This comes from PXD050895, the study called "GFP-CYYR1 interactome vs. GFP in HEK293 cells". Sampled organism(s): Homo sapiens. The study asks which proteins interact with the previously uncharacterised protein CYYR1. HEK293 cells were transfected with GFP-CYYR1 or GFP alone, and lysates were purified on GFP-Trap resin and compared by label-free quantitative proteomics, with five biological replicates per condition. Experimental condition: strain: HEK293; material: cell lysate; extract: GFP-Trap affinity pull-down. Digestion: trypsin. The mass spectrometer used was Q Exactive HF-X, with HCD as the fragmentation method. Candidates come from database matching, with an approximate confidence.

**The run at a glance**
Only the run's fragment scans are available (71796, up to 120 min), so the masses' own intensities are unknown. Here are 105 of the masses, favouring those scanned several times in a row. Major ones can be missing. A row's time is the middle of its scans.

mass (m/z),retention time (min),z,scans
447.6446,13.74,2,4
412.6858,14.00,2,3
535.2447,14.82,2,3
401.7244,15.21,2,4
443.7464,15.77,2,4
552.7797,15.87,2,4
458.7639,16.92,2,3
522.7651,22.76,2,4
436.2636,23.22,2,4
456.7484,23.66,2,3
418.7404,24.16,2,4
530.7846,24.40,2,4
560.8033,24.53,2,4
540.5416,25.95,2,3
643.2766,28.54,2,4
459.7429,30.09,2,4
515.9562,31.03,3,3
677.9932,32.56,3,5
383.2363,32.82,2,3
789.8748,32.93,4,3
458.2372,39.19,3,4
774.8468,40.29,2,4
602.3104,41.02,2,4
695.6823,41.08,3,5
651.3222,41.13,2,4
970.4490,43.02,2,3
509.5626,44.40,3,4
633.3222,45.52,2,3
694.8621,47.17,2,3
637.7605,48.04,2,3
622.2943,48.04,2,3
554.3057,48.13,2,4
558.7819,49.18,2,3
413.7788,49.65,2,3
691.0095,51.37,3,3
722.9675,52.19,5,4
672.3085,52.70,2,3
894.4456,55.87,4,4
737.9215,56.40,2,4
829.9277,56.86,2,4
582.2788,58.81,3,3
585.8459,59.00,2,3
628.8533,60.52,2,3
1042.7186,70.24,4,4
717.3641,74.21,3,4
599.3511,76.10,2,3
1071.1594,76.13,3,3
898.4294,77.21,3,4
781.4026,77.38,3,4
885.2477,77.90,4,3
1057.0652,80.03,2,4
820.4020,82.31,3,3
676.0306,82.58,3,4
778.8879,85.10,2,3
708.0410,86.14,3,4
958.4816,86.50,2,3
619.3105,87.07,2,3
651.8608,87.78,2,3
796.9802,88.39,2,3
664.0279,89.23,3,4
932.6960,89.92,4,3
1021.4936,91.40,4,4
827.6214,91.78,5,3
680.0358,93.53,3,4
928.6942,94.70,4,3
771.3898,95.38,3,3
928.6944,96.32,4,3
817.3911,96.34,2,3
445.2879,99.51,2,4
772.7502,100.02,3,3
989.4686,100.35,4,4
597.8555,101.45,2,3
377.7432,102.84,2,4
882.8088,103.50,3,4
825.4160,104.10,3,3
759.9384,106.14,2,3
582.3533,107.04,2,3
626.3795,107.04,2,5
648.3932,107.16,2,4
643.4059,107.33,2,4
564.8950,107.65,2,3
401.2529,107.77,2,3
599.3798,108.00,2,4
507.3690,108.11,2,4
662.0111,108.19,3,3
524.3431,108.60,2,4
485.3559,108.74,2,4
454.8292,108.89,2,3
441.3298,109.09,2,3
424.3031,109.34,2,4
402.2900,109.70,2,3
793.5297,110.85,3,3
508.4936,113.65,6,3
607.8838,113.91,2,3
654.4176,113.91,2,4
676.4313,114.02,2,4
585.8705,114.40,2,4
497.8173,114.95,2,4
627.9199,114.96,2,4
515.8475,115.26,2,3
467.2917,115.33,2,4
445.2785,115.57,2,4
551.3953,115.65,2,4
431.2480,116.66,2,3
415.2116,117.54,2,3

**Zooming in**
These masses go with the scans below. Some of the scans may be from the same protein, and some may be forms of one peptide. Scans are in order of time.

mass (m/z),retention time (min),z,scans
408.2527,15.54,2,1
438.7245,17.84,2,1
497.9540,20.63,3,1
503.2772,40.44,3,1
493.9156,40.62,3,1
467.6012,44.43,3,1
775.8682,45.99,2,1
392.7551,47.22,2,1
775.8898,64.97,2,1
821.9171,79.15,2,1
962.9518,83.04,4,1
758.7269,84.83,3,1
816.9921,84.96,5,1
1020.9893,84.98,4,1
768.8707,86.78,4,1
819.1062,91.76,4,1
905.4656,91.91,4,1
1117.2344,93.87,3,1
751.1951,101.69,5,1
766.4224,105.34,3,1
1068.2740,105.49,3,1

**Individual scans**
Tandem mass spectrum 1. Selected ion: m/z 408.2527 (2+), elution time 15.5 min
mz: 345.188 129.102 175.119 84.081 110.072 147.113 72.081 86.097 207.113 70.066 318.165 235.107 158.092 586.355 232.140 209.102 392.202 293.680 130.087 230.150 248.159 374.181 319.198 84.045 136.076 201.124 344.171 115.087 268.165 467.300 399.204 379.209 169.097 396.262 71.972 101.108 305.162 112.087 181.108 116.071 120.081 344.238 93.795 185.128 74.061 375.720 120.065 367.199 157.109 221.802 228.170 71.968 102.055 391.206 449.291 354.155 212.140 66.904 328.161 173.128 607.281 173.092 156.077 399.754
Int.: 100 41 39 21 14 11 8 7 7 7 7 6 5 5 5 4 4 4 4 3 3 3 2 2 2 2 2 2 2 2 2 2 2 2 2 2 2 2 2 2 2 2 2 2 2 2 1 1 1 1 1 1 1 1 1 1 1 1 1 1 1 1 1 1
Top candidate: KTPAVKAT (moderate)
Source protein: ATP synthase F(0) complex subunit k, mitochondrial (ATP5MK, Q96IX5), if the peptide is right
Marked peaks: 70.066: P immonium, 72.081: V immonium, 74.061: T immonium, 84.081: K-17 immonium, 101.108: a1, 102.055: y1-18, 120.065: y1, 173.092: y2-18, 201.124: y4-17^2+, 212.140: b2-18, 230.150: b2, 293.680: y6^2+, 319.198: y3, 586.355: y6

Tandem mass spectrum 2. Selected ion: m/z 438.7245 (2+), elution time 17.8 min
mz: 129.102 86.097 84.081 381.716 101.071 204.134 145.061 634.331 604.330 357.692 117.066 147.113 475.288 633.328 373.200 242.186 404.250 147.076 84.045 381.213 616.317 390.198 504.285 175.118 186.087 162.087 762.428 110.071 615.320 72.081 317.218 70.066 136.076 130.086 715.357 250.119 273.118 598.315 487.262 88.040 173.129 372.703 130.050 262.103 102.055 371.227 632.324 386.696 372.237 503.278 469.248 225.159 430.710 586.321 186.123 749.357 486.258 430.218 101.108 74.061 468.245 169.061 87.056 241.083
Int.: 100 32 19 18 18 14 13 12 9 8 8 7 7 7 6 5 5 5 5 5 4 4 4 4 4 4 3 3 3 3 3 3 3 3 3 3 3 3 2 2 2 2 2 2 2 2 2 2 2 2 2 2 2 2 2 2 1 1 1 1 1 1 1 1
Top candidate: SGQEASIGK (very strong)
Source protein: CWF19-like protein 1 (CWF19L1, Q69YN2)
Marked peaks: 84.045: E-18 immonium, 84.081: K-17 immonium, 86.097: L/I immonium, 101.071: Q immonium, 101.108: K immonium, 102.055: E immonium, 117.066: a2, 129.102: y1-18, 130.086: y1-17, 145.061: b2, 147.113: y1, 186.123: y2-18, 204.134: y2, 273.118: b3, 317.218: y3, 357.692: y7-18^2+, 386.696: y8-17^2+, 404.250: y4, 475.288: y5, 586.321: y6-18, 604.330: y6, 715.357: y7-17

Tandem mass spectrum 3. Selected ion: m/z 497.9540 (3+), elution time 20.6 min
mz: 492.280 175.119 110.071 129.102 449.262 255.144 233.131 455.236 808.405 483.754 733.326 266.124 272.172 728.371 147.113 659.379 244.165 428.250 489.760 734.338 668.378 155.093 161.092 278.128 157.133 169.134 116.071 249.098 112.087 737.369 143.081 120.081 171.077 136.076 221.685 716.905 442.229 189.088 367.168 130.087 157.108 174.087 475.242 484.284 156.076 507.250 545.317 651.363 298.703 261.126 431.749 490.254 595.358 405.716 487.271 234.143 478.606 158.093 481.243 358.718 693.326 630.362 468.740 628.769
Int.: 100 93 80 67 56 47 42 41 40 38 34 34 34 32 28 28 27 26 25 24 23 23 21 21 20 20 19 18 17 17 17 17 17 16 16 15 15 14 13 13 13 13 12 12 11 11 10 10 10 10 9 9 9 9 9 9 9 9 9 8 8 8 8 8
Top candidate: RLLGRHEQVVER (strong)
Source protein: Kinetochore protein Spc24 (SPC24, Q8NBT2)
Marked peaks: 110.071: H immonium, 112.087: R-17 immonium, 157.108: y1-18, 158.093: y1-17, 175.119: y1, 298.703: b5^2+, 358.718: b6-17^2+, 431.749: b7^2+, 484.284: y4-18, 487.271: b8-17^2+, 492.280: parent-17^3+, 545.317: b9^2+, 630.362: y5, 668.378: y11^2+

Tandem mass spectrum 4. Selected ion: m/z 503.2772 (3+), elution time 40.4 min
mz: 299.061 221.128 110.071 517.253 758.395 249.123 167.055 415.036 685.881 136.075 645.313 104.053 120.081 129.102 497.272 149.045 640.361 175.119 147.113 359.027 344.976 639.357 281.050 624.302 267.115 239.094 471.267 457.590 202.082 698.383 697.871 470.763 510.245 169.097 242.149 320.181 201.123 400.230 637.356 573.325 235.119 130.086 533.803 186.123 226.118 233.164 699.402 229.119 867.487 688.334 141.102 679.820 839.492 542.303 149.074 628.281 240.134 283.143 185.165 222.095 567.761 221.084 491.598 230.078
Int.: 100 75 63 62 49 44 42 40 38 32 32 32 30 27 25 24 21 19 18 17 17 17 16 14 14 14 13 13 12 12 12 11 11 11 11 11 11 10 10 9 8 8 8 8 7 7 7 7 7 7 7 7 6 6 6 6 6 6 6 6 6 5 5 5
Top candidate: LDNVLLDRDGHIK (moderate)
Source protein: Protein kinase C delta type (PRKCD, Q05655), if the peptide is right
Marked peaks: 110.071: H immonium, 129.102: y1-18, 130.086: y1-17, 147.113: y1, 201.123: a2, 229.119: b2, 497.272: parent-18^3+, 533.803: y9^2+, 640.361: y11^2+, 697.871: y12^2+
Looks chimeric with: LFRPPSPAPAAPGAR (3+, m/z 502.28): 175.119: y1, 400.230: y4, 471.267: y5, 542.303: y6, 639.357: y7

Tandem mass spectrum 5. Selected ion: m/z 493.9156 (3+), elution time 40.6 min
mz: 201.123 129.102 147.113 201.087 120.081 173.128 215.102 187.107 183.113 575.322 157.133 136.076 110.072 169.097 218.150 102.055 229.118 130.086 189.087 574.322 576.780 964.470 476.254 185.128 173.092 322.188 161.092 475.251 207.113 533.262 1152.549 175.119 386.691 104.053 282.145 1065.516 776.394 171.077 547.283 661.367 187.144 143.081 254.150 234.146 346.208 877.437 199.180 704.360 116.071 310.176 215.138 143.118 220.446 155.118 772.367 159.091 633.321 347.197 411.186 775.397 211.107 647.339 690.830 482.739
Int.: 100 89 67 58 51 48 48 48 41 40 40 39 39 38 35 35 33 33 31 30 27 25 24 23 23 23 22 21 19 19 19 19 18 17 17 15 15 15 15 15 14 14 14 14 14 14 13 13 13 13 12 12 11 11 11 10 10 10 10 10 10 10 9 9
Top candidate: VDLSTSTDWKEAK (very strong)
Source protein: ADP-ribose glycohydrolase MACROD1 (MACROD1, Q9BQ69)
Marked peaks: 102.055: E immonium, 129.102: y1-18, 130.086: y1-17, 147.113: y1, 159.091: W immonium, 187.107: a2, 201.123: y2-17, 215.102: b2, 218.150: y2, 310.176: b3-18, 347.197: y3, 482.739: y8^2+, 533.262: y9^2+, 576.780: y10^2+, 633.321: y11^2+, 661.367: y5, 690.830: y12^2+, 776.394: y6, 877.437: y7, 964.470: y8, 1065.516: y9, 1152.549: y10

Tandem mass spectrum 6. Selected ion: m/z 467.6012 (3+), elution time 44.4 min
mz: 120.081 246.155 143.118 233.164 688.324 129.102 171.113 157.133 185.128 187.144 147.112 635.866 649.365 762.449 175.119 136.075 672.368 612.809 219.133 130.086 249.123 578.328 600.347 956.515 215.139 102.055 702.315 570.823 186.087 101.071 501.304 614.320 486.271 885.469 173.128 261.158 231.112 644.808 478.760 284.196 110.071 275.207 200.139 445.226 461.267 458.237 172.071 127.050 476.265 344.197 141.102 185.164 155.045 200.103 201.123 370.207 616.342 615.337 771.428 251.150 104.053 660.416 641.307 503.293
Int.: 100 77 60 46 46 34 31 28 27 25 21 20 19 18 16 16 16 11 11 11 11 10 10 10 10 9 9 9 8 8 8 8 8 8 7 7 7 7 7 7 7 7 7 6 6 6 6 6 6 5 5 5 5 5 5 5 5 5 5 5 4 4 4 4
Top candidate: FIALANVGNPEKK (very strong)
Source protein: CWF19-like protein 1 (CWF19L1, Q69YN2)
Marked peaks: 102.055: E immonium, 120.081: F immonium, 129.102: y1-18, 130.086: y1-17, 147.112: y1, 233.164: a2, 261.158: b2, 275.207: y2, 370.207: int ALAN, 478.760: y9^2+, 501.304: y4, 570.823: y11^2+, 615.337: y5, 672.368: y6, 771.428: y7, 885.469: y8, 956.515: y9
Looks chimeric with: AVLAGQFVK (2+, m/z 466.78): 171.113: b2, 284.196: b3, 578.328: y5, 649.365: y6, 762.449: y7

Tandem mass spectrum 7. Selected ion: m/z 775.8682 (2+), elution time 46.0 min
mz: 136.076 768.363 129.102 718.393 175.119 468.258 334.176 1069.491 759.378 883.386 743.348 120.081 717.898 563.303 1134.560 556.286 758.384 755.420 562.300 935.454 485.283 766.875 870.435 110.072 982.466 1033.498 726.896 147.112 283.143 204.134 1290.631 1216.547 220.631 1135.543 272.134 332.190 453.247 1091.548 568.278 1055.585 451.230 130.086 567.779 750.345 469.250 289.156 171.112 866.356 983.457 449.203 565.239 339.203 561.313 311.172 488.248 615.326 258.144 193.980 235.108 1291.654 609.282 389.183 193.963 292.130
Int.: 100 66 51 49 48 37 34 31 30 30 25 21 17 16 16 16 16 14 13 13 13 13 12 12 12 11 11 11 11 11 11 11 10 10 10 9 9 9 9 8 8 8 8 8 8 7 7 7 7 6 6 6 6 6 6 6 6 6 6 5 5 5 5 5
Top candidate: no confident match
Several fragments fit a peptide of similar m/z: LGYFSVDPDSHQGK (2+, m/z 775.37): 147.112: y1, 171.112: b2, 204.134: y2, 332.190: y3, 334.176: b3, 469.250: y4, 556.286: y5, 568.278: b5, 768.363: y7, 883.386: y8, 1069.491: y10

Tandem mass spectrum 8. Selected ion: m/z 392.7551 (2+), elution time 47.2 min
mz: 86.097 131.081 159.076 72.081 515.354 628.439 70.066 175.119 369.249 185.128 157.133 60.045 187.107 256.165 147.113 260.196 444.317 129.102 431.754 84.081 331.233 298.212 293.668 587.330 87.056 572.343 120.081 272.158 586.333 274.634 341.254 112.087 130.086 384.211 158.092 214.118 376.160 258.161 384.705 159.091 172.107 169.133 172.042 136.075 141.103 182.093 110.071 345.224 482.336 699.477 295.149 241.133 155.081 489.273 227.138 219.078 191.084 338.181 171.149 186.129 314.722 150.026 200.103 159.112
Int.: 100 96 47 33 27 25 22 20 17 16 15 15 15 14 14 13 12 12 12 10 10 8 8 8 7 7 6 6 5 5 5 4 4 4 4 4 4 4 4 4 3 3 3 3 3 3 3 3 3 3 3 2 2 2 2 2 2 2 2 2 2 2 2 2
Top candidate: no confident match

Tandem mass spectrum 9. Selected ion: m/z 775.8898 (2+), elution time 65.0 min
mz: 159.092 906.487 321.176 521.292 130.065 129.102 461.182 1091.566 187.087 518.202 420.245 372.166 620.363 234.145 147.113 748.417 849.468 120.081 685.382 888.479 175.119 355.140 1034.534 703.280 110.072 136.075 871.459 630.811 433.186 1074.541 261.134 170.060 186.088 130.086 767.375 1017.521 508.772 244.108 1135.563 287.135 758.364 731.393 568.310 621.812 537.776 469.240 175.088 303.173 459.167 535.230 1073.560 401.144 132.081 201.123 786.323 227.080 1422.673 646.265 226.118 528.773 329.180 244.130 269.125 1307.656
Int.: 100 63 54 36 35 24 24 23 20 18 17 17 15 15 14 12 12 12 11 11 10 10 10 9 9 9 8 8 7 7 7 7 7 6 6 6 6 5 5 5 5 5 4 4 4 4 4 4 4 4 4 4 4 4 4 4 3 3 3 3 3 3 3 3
Top candidate: KDTATYWPLNWR (very strong)
Source protein: Putative E3 ubiquitin-protein ligase UBR7 (UBR7, Q8N806)
Marked peaks: 136.075: Y immonium, 159.092: W immonium, 175.119: y1, 226.118: b2-18, 244.130: b2, 685.382: y5, 767.375: parent-17^2+, 871.459: y6, 1034.534: y7, 1135.563: y8, 1307.656: y10, 1422.673: y11

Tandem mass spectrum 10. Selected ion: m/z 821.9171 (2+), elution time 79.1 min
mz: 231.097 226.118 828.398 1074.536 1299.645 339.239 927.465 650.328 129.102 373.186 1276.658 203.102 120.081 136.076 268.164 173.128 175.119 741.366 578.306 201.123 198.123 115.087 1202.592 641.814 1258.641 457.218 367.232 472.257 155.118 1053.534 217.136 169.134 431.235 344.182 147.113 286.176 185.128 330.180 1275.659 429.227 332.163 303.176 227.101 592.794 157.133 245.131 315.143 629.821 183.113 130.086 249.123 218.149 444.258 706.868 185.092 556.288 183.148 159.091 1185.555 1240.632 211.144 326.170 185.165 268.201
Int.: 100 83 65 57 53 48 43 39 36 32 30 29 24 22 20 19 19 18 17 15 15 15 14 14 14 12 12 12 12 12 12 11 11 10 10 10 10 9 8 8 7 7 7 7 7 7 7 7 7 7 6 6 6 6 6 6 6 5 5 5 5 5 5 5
Top candidate: TELPQFVSYFQQR (very strong)
Source protein: Tubulin--tyrosine ligase-like protein 12 (TTLL12, Q14166)
Marked peaks: 120.081: F immonium, 136.076: Y immonium, 175.119: y1, 183.148: int LP-28, 198.123: int PQ-28, 203.102: a2, 211.144: int LP, 226.118: int PQ, 231.097: b2, 303.176: y2, 326.170: b3-18, 344.182: b3, 373.186: int PQF, 431.235: y3, 472.257: int PQFV, 578.306: y4, 592.794: y9-18^2+, 641.814: y10-17^2+, 650.328: y10^2+, 706.868: y11^2+, 741.366: y5, 828.398: y6, 927.465: y7, 1074.536: y8, 1185.555: y9-17, 1202.592: y9, 1299.645: y10

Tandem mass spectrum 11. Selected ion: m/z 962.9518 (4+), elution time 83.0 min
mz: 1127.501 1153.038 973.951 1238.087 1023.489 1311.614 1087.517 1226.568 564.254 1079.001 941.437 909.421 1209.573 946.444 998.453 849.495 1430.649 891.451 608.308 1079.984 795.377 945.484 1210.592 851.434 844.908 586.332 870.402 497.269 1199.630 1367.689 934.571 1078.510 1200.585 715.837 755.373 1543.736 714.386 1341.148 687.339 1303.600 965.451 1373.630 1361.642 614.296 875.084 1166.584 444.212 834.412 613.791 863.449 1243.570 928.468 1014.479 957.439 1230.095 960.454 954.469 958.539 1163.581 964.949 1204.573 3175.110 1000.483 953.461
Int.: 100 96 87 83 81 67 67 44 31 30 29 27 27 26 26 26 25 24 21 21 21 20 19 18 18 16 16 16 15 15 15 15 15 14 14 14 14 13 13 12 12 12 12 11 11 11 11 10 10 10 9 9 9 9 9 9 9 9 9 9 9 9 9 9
Top candidate: LEHEVFDAGEVFGIMQVEEVEEEEDEAAREVRK with an M+1 precursor (very strong)
Source protein: Tubulin--tyrosine ligase-like protein 12 (TTLL12, Q14166)
Marked peaks: 564.254: b10^2+, 608.308: b5, 613.791: b11^2+, 614.296: b11^2+ M+1, 715.837: b13^2+, 755.373: b6, 795.377: y13^2+, 844.908: y14^2+, 870.402: b7, 909.421: y15^2+, 941.437: b8, 958.539: y8, 964.949: y16-18^2+, 965.451: y16-17^2+, 973.951: y16^2+, 998.453: b9, 1014.479: y17-18^2+, 1023.489: y17^2+, 1078.510: y18-18^2+, 1079.001: y18-17^2+, 1087.517: y18^2+, 1127.501: b10, 1153.038: y19^2+, 1200.585: y20-18^2+, 1209.573: y20^2+, 1226.568: b11, 1238.087: y21^2+, 1311.614: y22^2+, 1373.630: b12, 1430.649: b13, 1543.736: b14

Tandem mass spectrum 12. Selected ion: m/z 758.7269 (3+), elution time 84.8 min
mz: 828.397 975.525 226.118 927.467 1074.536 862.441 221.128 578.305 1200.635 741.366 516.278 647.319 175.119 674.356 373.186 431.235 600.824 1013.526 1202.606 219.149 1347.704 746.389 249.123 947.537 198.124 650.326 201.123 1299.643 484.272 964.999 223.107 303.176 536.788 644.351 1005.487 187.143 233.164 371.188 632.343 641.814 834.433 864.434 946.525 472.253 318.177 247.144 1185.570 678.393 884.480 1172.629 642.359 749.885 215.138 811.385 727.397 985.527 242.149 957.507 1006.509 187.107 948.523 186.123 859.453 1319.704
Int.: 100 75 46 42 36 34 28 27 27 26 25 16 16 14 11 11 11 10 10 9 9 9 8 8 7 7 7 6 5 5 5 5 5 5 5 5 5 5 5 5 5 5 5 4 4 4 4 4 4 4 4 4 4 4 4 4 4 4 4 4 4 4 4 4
Against scan 10, this peptide measures about 631.34 Da heavier. Recurring here: scan 10's y3, y4, y5, y6, y7, y8, y10 and y10^2+. Shifted by that mass: that scan's b2 to 862.441 (b7 here), b3 to 975.525 (b8 here).
Top candidate: TFNLRTELPQFVSYFQQR (very strong)
Source protein: Tubulin--tyrosine ligase-like protein 12 (TTLL12, Q14166)
Marked peaks: 175.119: y1, 187.107: int VS, 198.124: int PQ-28, 219.149: int FV-28, 221.128: a2, 226.118: int PQ, 247.144: int FV, 249.123: b2, 303.176: y2, 371.188: y5^2+, 373.186: int PQF, 431.235: y3, 472.253: int PQFV, 536.788: b9^2+, 578.305: y4, 600.824: b10^2+, 641.814: y10-17^2+, 650.326: y10^2+, 674.356: b11^2+, 741.366: y5, 828.397: y6, 862.441: b7, 927.467: y7, 957.507: b8-18, 975.525: b8, 1013.526: y16^2+, 1074.536: y8, 1185.570: y9-17, 1200.635: b10, 1299.643: y10, 1319.704: a11, 1347.704: b11

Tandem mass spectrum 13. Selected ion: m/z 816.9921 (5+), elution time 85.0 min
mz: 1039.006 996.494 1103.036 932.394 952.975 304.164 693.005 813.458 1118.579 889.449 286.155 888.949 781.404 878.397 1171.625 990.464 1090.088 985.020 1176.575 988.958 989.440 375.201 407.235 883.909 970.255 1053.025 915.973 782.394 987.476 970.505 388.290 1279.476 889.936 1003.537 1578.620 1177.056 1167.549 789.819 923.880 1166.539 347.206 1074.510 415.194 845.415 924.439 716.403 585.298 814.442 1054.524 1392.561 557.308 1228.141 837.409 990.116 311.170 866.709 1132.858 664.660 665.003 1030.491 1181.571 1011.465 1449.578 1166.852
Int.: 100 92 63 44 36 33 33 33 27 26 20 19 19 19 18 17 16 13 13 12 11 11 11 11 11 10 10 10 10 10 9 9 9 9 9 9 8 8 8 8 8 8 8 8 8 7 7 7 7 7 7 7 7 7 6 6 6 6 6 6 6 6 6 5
Top candidate: WVEGITSEGYHYYYDLISGASQWEKPEGFQGDLKK (strong)
Source protein: WW domain-binding protein 4 (WBP4, O75554)
Marked peaks: 286.155: b2, 388.290: y3, 415.194: b3, 557.308: a5, 585.298: b5, 664.660: y18^3+, 781.404: y13^2+, 888.949: y15^2+, 889.449: y15^2+ M+1, 932.394: b15^2+, 952.975: y17^2+, 987.476: y18-18^2+, 988.958: b16^2+, 996.494: y18^2+, 1003.537: y9-18, 1053.025: y19^2+, 1118.579: y10

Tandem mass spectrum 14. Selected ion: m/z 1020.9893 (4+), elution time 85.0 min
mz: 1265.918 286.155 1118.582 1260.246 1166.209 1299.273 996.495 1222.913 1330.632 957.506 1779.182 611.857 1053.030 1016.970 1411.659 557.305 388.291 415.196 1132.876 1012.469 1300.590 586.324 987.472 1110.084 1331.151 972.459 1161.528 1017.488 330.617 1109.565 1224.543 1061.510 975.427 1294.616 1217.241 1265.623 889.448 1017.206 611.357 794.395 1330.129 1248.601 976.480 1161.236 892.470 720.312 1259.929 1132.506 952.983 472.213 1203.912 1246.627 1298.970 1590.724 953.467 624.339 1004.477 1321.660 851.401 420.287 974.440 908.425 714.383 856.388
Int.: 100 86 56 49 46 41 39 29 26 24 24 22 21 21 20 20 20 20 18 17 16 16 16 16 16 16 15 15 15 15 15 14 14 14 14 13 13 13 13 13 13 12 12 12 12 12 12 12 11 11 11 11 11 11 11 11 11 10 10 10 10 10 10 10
Same neutral mass as scan 13, at another charge and at about the same time. Shared peaks include scan 13's b2, b3, y3, y10, y17^2+, y18^2+ and y19^2+.
Top candidate: WVEGITSEGYHYYYDLISGASQWEKPEGFQGDLKK (strong)
Source protein: WW domain-binding protein 4 (WBP4, O75554)
Marked peaks: 286.155: b2, 388.291: y3, 415.196: b3, 472.213: b4, 952.983: y17^2+, 987.472: y18-18^2+, 996.495: y18^2+, 1053.030: y19^2+, 1109.565: y20^2+, 1118.582: y10, 1166.209: y30^3+, 1203.912: y31^3+, 1222.913: y32^3+, 1248.601: y22^2+, 1265.918: y33^3+, 1298.970: y34^3+, 1321.660: y23-17^2+

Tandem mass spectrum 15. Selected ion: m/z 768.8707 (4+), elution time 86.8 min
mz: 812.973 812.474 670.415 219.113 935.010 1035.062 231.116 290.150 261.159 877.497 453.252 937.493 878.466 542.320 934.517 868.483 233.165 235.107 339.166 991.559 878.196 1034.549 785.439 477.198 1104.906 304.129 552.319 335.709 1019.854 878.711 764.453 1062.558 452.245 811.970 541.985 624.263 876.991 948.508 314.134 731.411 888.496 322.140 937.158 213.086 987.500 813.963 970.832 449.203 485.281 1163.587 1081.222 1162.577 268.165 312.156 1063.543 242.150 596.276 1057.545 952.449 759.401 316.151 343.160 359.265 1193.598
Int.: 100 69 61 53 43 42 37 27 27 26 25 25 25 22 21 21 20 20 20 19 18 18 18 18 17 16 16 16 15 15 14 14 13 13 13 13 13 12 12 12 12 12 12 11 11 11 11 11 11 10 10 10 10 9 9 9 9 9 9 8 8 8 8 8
Top candidate: AFALNDLDDYEKHFTVMNYDPDVVLK (strong)
Source protein: Tubulin--tyrosine ligase-like protein 12 (TTLL12, Q14166)
Marked peaks: 219.113: b2, 290.150: b3, 335.709: y6^2+, 359.265: y3, 670.415: y6, 785.439: y7, 948.508: y8, 1062.558: y9, 1193.598: y10

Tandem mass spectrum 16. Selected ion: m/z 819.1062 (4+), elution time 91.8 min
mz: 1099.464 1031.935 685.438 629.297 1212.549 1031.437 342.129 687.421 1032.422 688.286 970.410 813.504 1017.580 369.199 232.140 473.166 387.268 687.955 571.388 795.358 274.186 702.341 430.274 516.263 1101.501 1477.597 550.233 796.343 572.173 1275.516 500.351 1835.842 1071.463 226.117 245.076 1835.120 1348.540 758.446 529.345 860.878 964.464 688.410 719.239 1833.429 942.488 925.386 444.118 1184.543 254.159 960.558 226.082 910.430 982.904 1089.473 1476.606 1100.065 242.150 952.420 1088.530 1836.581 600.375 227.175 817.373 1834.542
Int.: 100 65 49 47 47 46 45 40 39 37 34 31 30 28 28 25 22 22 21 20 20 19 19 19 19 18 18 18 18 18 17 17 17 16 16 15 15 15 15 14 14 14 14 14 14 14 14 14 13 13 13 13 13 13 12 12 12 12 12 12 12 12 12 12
Top candidate: RPYPDPEDEIPDEM(ox)IQCVVCE(-h2o)DWFHGR (weak); RPYPDPEDEIPDE(-h2o)M(ox)IQCVVCEDWFHGR (very weak); RPYPDPEDEIPD(-h2o)EM(ox)IQCVVCEDWFHGR (very weak)
These differ only in where the modification sits.
Source protein: Putative E3 ubiquitin-protein ligase UBR7 (UBR7, Q8N806)
Marked peaks (best match): 232.140: y2, 254.159: b2, 342.129: int DPE, 369.199: y3, 516.263: y4, 550.233: b9^2+, 629.297: b5, 687.955: y17^3+, 688.286: y17^3+ M+1, 702.341: y5, 817.373: y6, 860.878: y14^2+, 925.386: y15^2+, 952.420: b8-18, 970.410: b8, 982.904: y16^2+, 1031.437: y17^2+, 1031.935: y17^2+ M+1, 1071.463: a9, 1099.464: b9, 1212.549: b10

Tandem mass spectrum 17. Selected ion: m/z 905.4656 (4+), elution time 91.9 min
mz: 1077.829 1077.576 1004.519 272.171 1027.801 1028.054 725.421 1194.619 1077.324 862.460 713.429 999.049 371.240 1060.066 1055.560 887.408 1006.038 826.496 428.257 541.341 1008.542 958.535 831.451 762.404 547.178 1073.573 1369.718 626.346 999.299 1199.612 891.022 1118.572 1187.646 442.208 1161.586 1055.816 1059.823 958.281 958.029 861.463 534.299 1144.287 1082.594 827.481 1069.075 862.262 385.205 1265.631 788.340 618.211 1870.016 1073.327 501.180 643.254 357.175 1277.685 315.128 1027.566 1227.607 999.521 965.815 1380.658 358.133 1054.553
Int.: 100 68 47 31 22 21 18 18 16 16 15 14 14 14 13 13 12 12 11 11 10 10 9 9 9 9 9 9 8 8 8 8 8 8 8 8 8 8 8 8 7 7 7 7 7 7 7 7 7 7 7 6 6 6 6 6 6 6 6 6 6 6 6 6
Top candidate: IQDVGLVPMGGVMSGAVPAAAAQEAVEEDIPIAKER (weak)
Source protein: Large ribosomal subunit protein bL12m (MRPL12, P52815), if the peptide is right
Marked peaks: 357.175: b3, 626.346: b6, 713.429: y6, 725.421: b7, 826.496: y7, 1004.519: y19^2+, 1161.586: y23^2+, 1199.612: y10, 1369.718: y12

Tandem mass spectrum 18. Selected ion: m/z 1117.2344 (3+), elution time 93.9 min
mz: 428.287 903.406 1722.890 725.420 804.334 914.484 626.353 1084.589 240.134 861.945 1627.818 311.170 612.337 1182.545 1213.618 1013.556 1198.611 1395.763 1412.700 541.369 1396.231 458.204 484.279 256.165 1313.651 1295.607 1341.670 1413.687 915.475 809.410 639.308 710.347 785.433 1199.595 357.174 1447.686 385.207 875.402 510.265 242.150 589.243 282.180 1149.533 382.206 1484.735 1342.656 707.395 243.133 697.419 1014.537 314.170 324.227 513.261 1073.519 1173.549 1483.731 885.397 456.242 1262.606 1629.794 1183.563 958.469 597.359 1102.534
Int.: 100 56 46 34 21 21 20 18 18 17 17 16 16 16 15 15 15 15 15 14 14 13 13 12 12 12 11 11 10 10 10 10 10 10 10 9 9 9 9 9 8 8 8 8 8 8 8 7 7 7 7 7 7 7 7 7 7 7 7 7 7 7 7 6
Top candidate: IQDVGLVPMGGVM(ox)SGAVPAAAAQEAVEEDIPIAK (weak); IQDVGLVPM(ox)GGVMSGAVPAAAAQEAVEEDIPIAK (weak)
These differ only in where the modification sits.
Source protein: Large ribosomal subunit protein bL12m (MRPL12, P52815)
Marked peaks (best match): 240.134: int PAA, 242.150: b2, 282.180: int PIA, 311.170: int PAAA, 324.227: int IPI, 357.174: b3, 382.206: int PAAAA, 385.207: int DVGL, 428.287: y4, 456.242: b4, 510.265: int PAAAAQ, 513.261: b5, 541.369: y5, 589.243: int PMGGVM(ox), 626.353: b6, 697.419: a7, 707.395: b7-18, 725.420: b7, 785.433: y7, 861.945: y17^2+, 914.484: y8, 1013.556: y9, 1084.589: y10, 1213.618: y11, 1313.651: b13, 1341.670: y12, 1412.700: y13, 1627.818: b17, 1722.890: y17

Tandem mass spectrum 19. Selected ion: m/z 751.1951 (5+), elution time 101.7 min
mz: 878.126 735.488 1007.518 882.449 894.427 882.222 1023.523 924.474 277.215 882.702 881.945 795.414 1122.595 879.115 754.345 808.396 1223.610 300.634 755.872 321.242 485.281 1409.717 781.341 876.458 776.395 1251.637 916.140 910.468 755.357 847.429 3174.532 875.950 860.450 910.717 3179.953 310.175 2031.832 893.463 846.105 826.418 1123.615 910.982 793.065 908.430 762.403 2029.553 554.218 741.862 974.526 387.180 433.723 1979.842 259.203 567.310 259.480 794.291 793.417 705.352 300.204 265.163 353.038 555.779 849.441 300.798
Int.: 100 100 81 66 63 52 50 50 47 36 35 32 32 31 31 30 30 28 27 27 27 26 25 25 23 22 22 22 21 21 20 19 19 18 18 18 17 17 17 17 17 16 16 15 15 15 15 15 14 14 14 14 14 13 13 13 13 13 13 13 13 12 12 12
Top candidate: GGLSDDHVLILPIGHYQSVVELSAEVVEEVEKYK (strong)
Source protein: CWF19-like protein 1 (CWF19L1, Q69YN2)
Marked peaks: 310.175: y2, 567.310: y4, 705.352: y12^2+, 781.341: b8, 795.414: y6, 826.418: y14^2+, 875.950: y15^2+, 876.458: y15^2+ M+1, 878.126: y23^3+, 894.427: b9, 910.468: b26^3+, 924.474: y7, 1007.518: b10, 1023.523: y8, 1122.595: y9, 1251.637: y10, 1409.717: y12

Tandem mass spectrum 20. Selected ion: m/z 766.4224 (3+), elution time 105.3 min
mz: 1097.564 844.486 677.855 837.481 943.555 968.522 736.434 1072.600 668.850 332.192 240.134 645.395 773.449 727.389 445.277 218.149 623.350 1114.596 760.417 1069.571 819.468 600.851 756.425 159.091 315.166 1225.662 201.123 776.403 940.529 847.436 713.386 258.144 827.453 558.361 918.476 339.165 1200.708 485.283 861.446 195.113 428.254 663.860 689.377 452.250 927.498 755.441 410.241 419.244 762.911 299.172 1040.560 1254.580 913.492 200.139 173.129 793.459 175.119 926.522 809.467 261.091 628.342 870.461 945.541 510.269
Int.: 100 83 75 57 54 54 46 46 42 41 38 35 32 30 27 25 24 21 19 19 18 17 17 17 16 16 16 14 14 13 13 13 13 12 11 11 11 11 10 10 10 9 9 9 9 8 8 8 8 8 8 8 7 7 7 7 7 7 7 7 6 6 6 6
Top candidate: (pyro)-QLREILTMEKEVAQSLLNAK (very strong)
Source protein: Kinetochore protein Spc24 (SPC24, Q8NBT2)
Marked peaks: 200.139: y2-18, 201.123: y2-17, 218.149: y2, 240.134: int EK-18, 258.144: int EK, 261.091: int ME, 299.172: int VAQ, 315.166: y3-17, 332.192: y3, 410.241: b7-18^2+, 419.244: b7^2+, 428.254: y4-17, 445.277: y4, 510.269: b4, 558.361: y5, 600.851: y11^2+, 623.350: b5, 645.395: y6, 668.850: b11-18^2+, 677.855: b11^2+, 727.389: b12^2+, 736.434: b6, 755.441: y7-18, 756.425: y7-17, 760.417: parent-18^3+, 762.911: b13^2+, 773.449: y7, 819.468: b7-18, 837.481: b7, 844.486: y8, 861.446: b15-18^2+, 870.461: b15^2+, 918.476: b16-17^2+, 926.522: y9-17, 940.529: a8, 943.555: y9, 968.522: b8, 1040.560: b18^2+, 1069.571: a9, 1072.600: y10, 1097.564: b9, 1225.662: b10

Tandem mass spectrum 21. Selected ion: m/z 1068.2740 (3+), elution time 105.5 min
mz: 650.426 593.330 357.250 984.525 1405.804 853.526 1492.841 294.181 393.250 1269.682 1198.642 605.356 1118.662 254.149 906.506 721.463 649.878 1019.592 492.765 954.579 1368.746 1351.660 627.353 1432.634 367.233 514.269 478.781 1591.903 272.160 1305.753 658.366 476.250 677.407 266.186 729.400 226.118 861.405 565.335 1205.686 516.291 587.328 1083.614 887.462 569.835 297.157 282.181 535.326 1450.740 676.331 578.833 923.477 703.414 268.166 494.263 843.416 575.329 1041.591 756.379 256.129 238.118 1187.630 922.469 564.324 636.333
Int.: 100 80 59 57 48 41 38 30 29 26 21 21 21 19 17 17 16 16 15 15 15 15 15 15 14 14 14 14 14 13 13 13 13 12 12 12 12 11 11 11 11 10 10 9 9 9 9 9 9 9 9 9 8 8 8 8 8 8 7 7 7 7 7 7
Top candidate: EAPPVVPPLANAISAALVSPATSQSIAPPVPLK (strong)
Source protein: Mitotic checkpoint serine/threonine-protein kinase BUB1 (BUB1, O43683)
Marked peaks: 238.118: int SPA-18, 254.149: int AIS-18, 256.129: int SPA, 272.160: int AIS, 282.181: int PLA, 294.181: int PPV, 357.250: y3, 393.250: int PPVV, 476.250: b5-18, 494.263: b5, 565.335: a6, 593.330: b6, 650.426: y6, 703.414: y14^2+, 721.463: y7, 1118.662: y11-18, 1305.753: y27^2+, 1405.804: y14, 1492.841: y15, 1591.903: y16

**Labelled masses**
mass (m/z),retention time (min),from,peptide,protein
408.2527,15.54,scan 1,KTPAVKAT (uncertain),"ATP5MK, if the peptide is right"
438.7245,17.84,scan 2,SGQEASIGK,CWF19L1
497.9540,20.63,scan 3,RLLGRHEQVVER,SPC24
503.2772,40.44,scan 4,LDNVLLDRDGHIK (uncertain),"PRKCD, if the peptide is right"
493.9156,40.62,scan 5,VDLSTSTDWKEAK,MACROD1
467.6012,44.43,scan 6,FIALANVGNPEKK,CWF19L1
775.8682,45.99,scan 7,unknown,-
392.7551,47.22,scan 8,unknown,-
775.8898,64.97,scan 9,KDTATYWPLNWR,UBR7
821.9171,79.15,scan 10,TELPQFVSYFQQR,TTLL12
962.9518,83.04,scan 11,LEHEVFDAGEVFGIMQVEEVEEEEDEAAREVRK with an M+1 precursor,TTLL12
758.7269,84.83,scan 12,TFNLRTELPQFVSYFQQR,TTLL12
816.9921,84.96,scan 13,WVEGITSEGYHYYYDLISGASQWEKPEGFQGDLKK,WBP4
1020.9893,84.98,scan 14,WVEGITSEGYHYYYDLISGASQWEKPEGFQGDLKK,WBP4
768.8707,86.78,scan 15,AFALNDLDDYEKHFTVMNYDPDVVLK,TTLL12
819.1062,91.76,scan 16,RPYPDPEDEIPDEM(ox)IQCVVCE(-h2o)DWFHGR (site uncertain),UBR7
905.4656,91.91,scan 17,IQDVGLVPMGGVMSGAVPAAAAQEAVEEDIPIAKER (uncertain),"MRPL12, if the peptide is right"
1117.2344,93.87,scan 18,IQDVGLVPMGGVM(ox)SGAVPAAAAQEAVEEDIPIAK (site uncertain),MRPL12
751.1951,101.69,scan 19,GGLSDDHVLILPIGHYQSVVELSAEVVEEVEKYK,CWF19L1
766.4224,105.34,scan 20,(pyro)-QLREILTMEKEVAQSLLNAK,SPC24
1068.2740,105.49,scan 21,EAPPVVPPLANAISAALVSPATSQSIAPPVPLK,BUB1

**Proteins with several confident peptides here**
- Scans 2, 6 and 19: 3 peptides of CWF19-like protein 1 (CWF19L1, Q69YN2). These scans cover residues 223-235, 269-277 and 356-389 of its 538 residues.
- Scans 3 and 20: 2 peptides of Kinetochore protein Spc24 (SPC24, Q8NBT2). These scans cover residues 29-40 and 51-70 of its 197 residues.
- Scans 9 and 16: 2 peptides of Putative E3 ubiquitin-protein ligase UBR7 (UBR7, Q8N806). These scans cover residues 139-165 and 299-310 of its 425 residues.
- Scans 10, 11, 12 and 15: 4 peptides of Tubulin--tyrosine ligase-like protein 12 (TTLL12, Q14166). These scans cover residues 56-88, 390-407 and 499-524 of its 644 residues.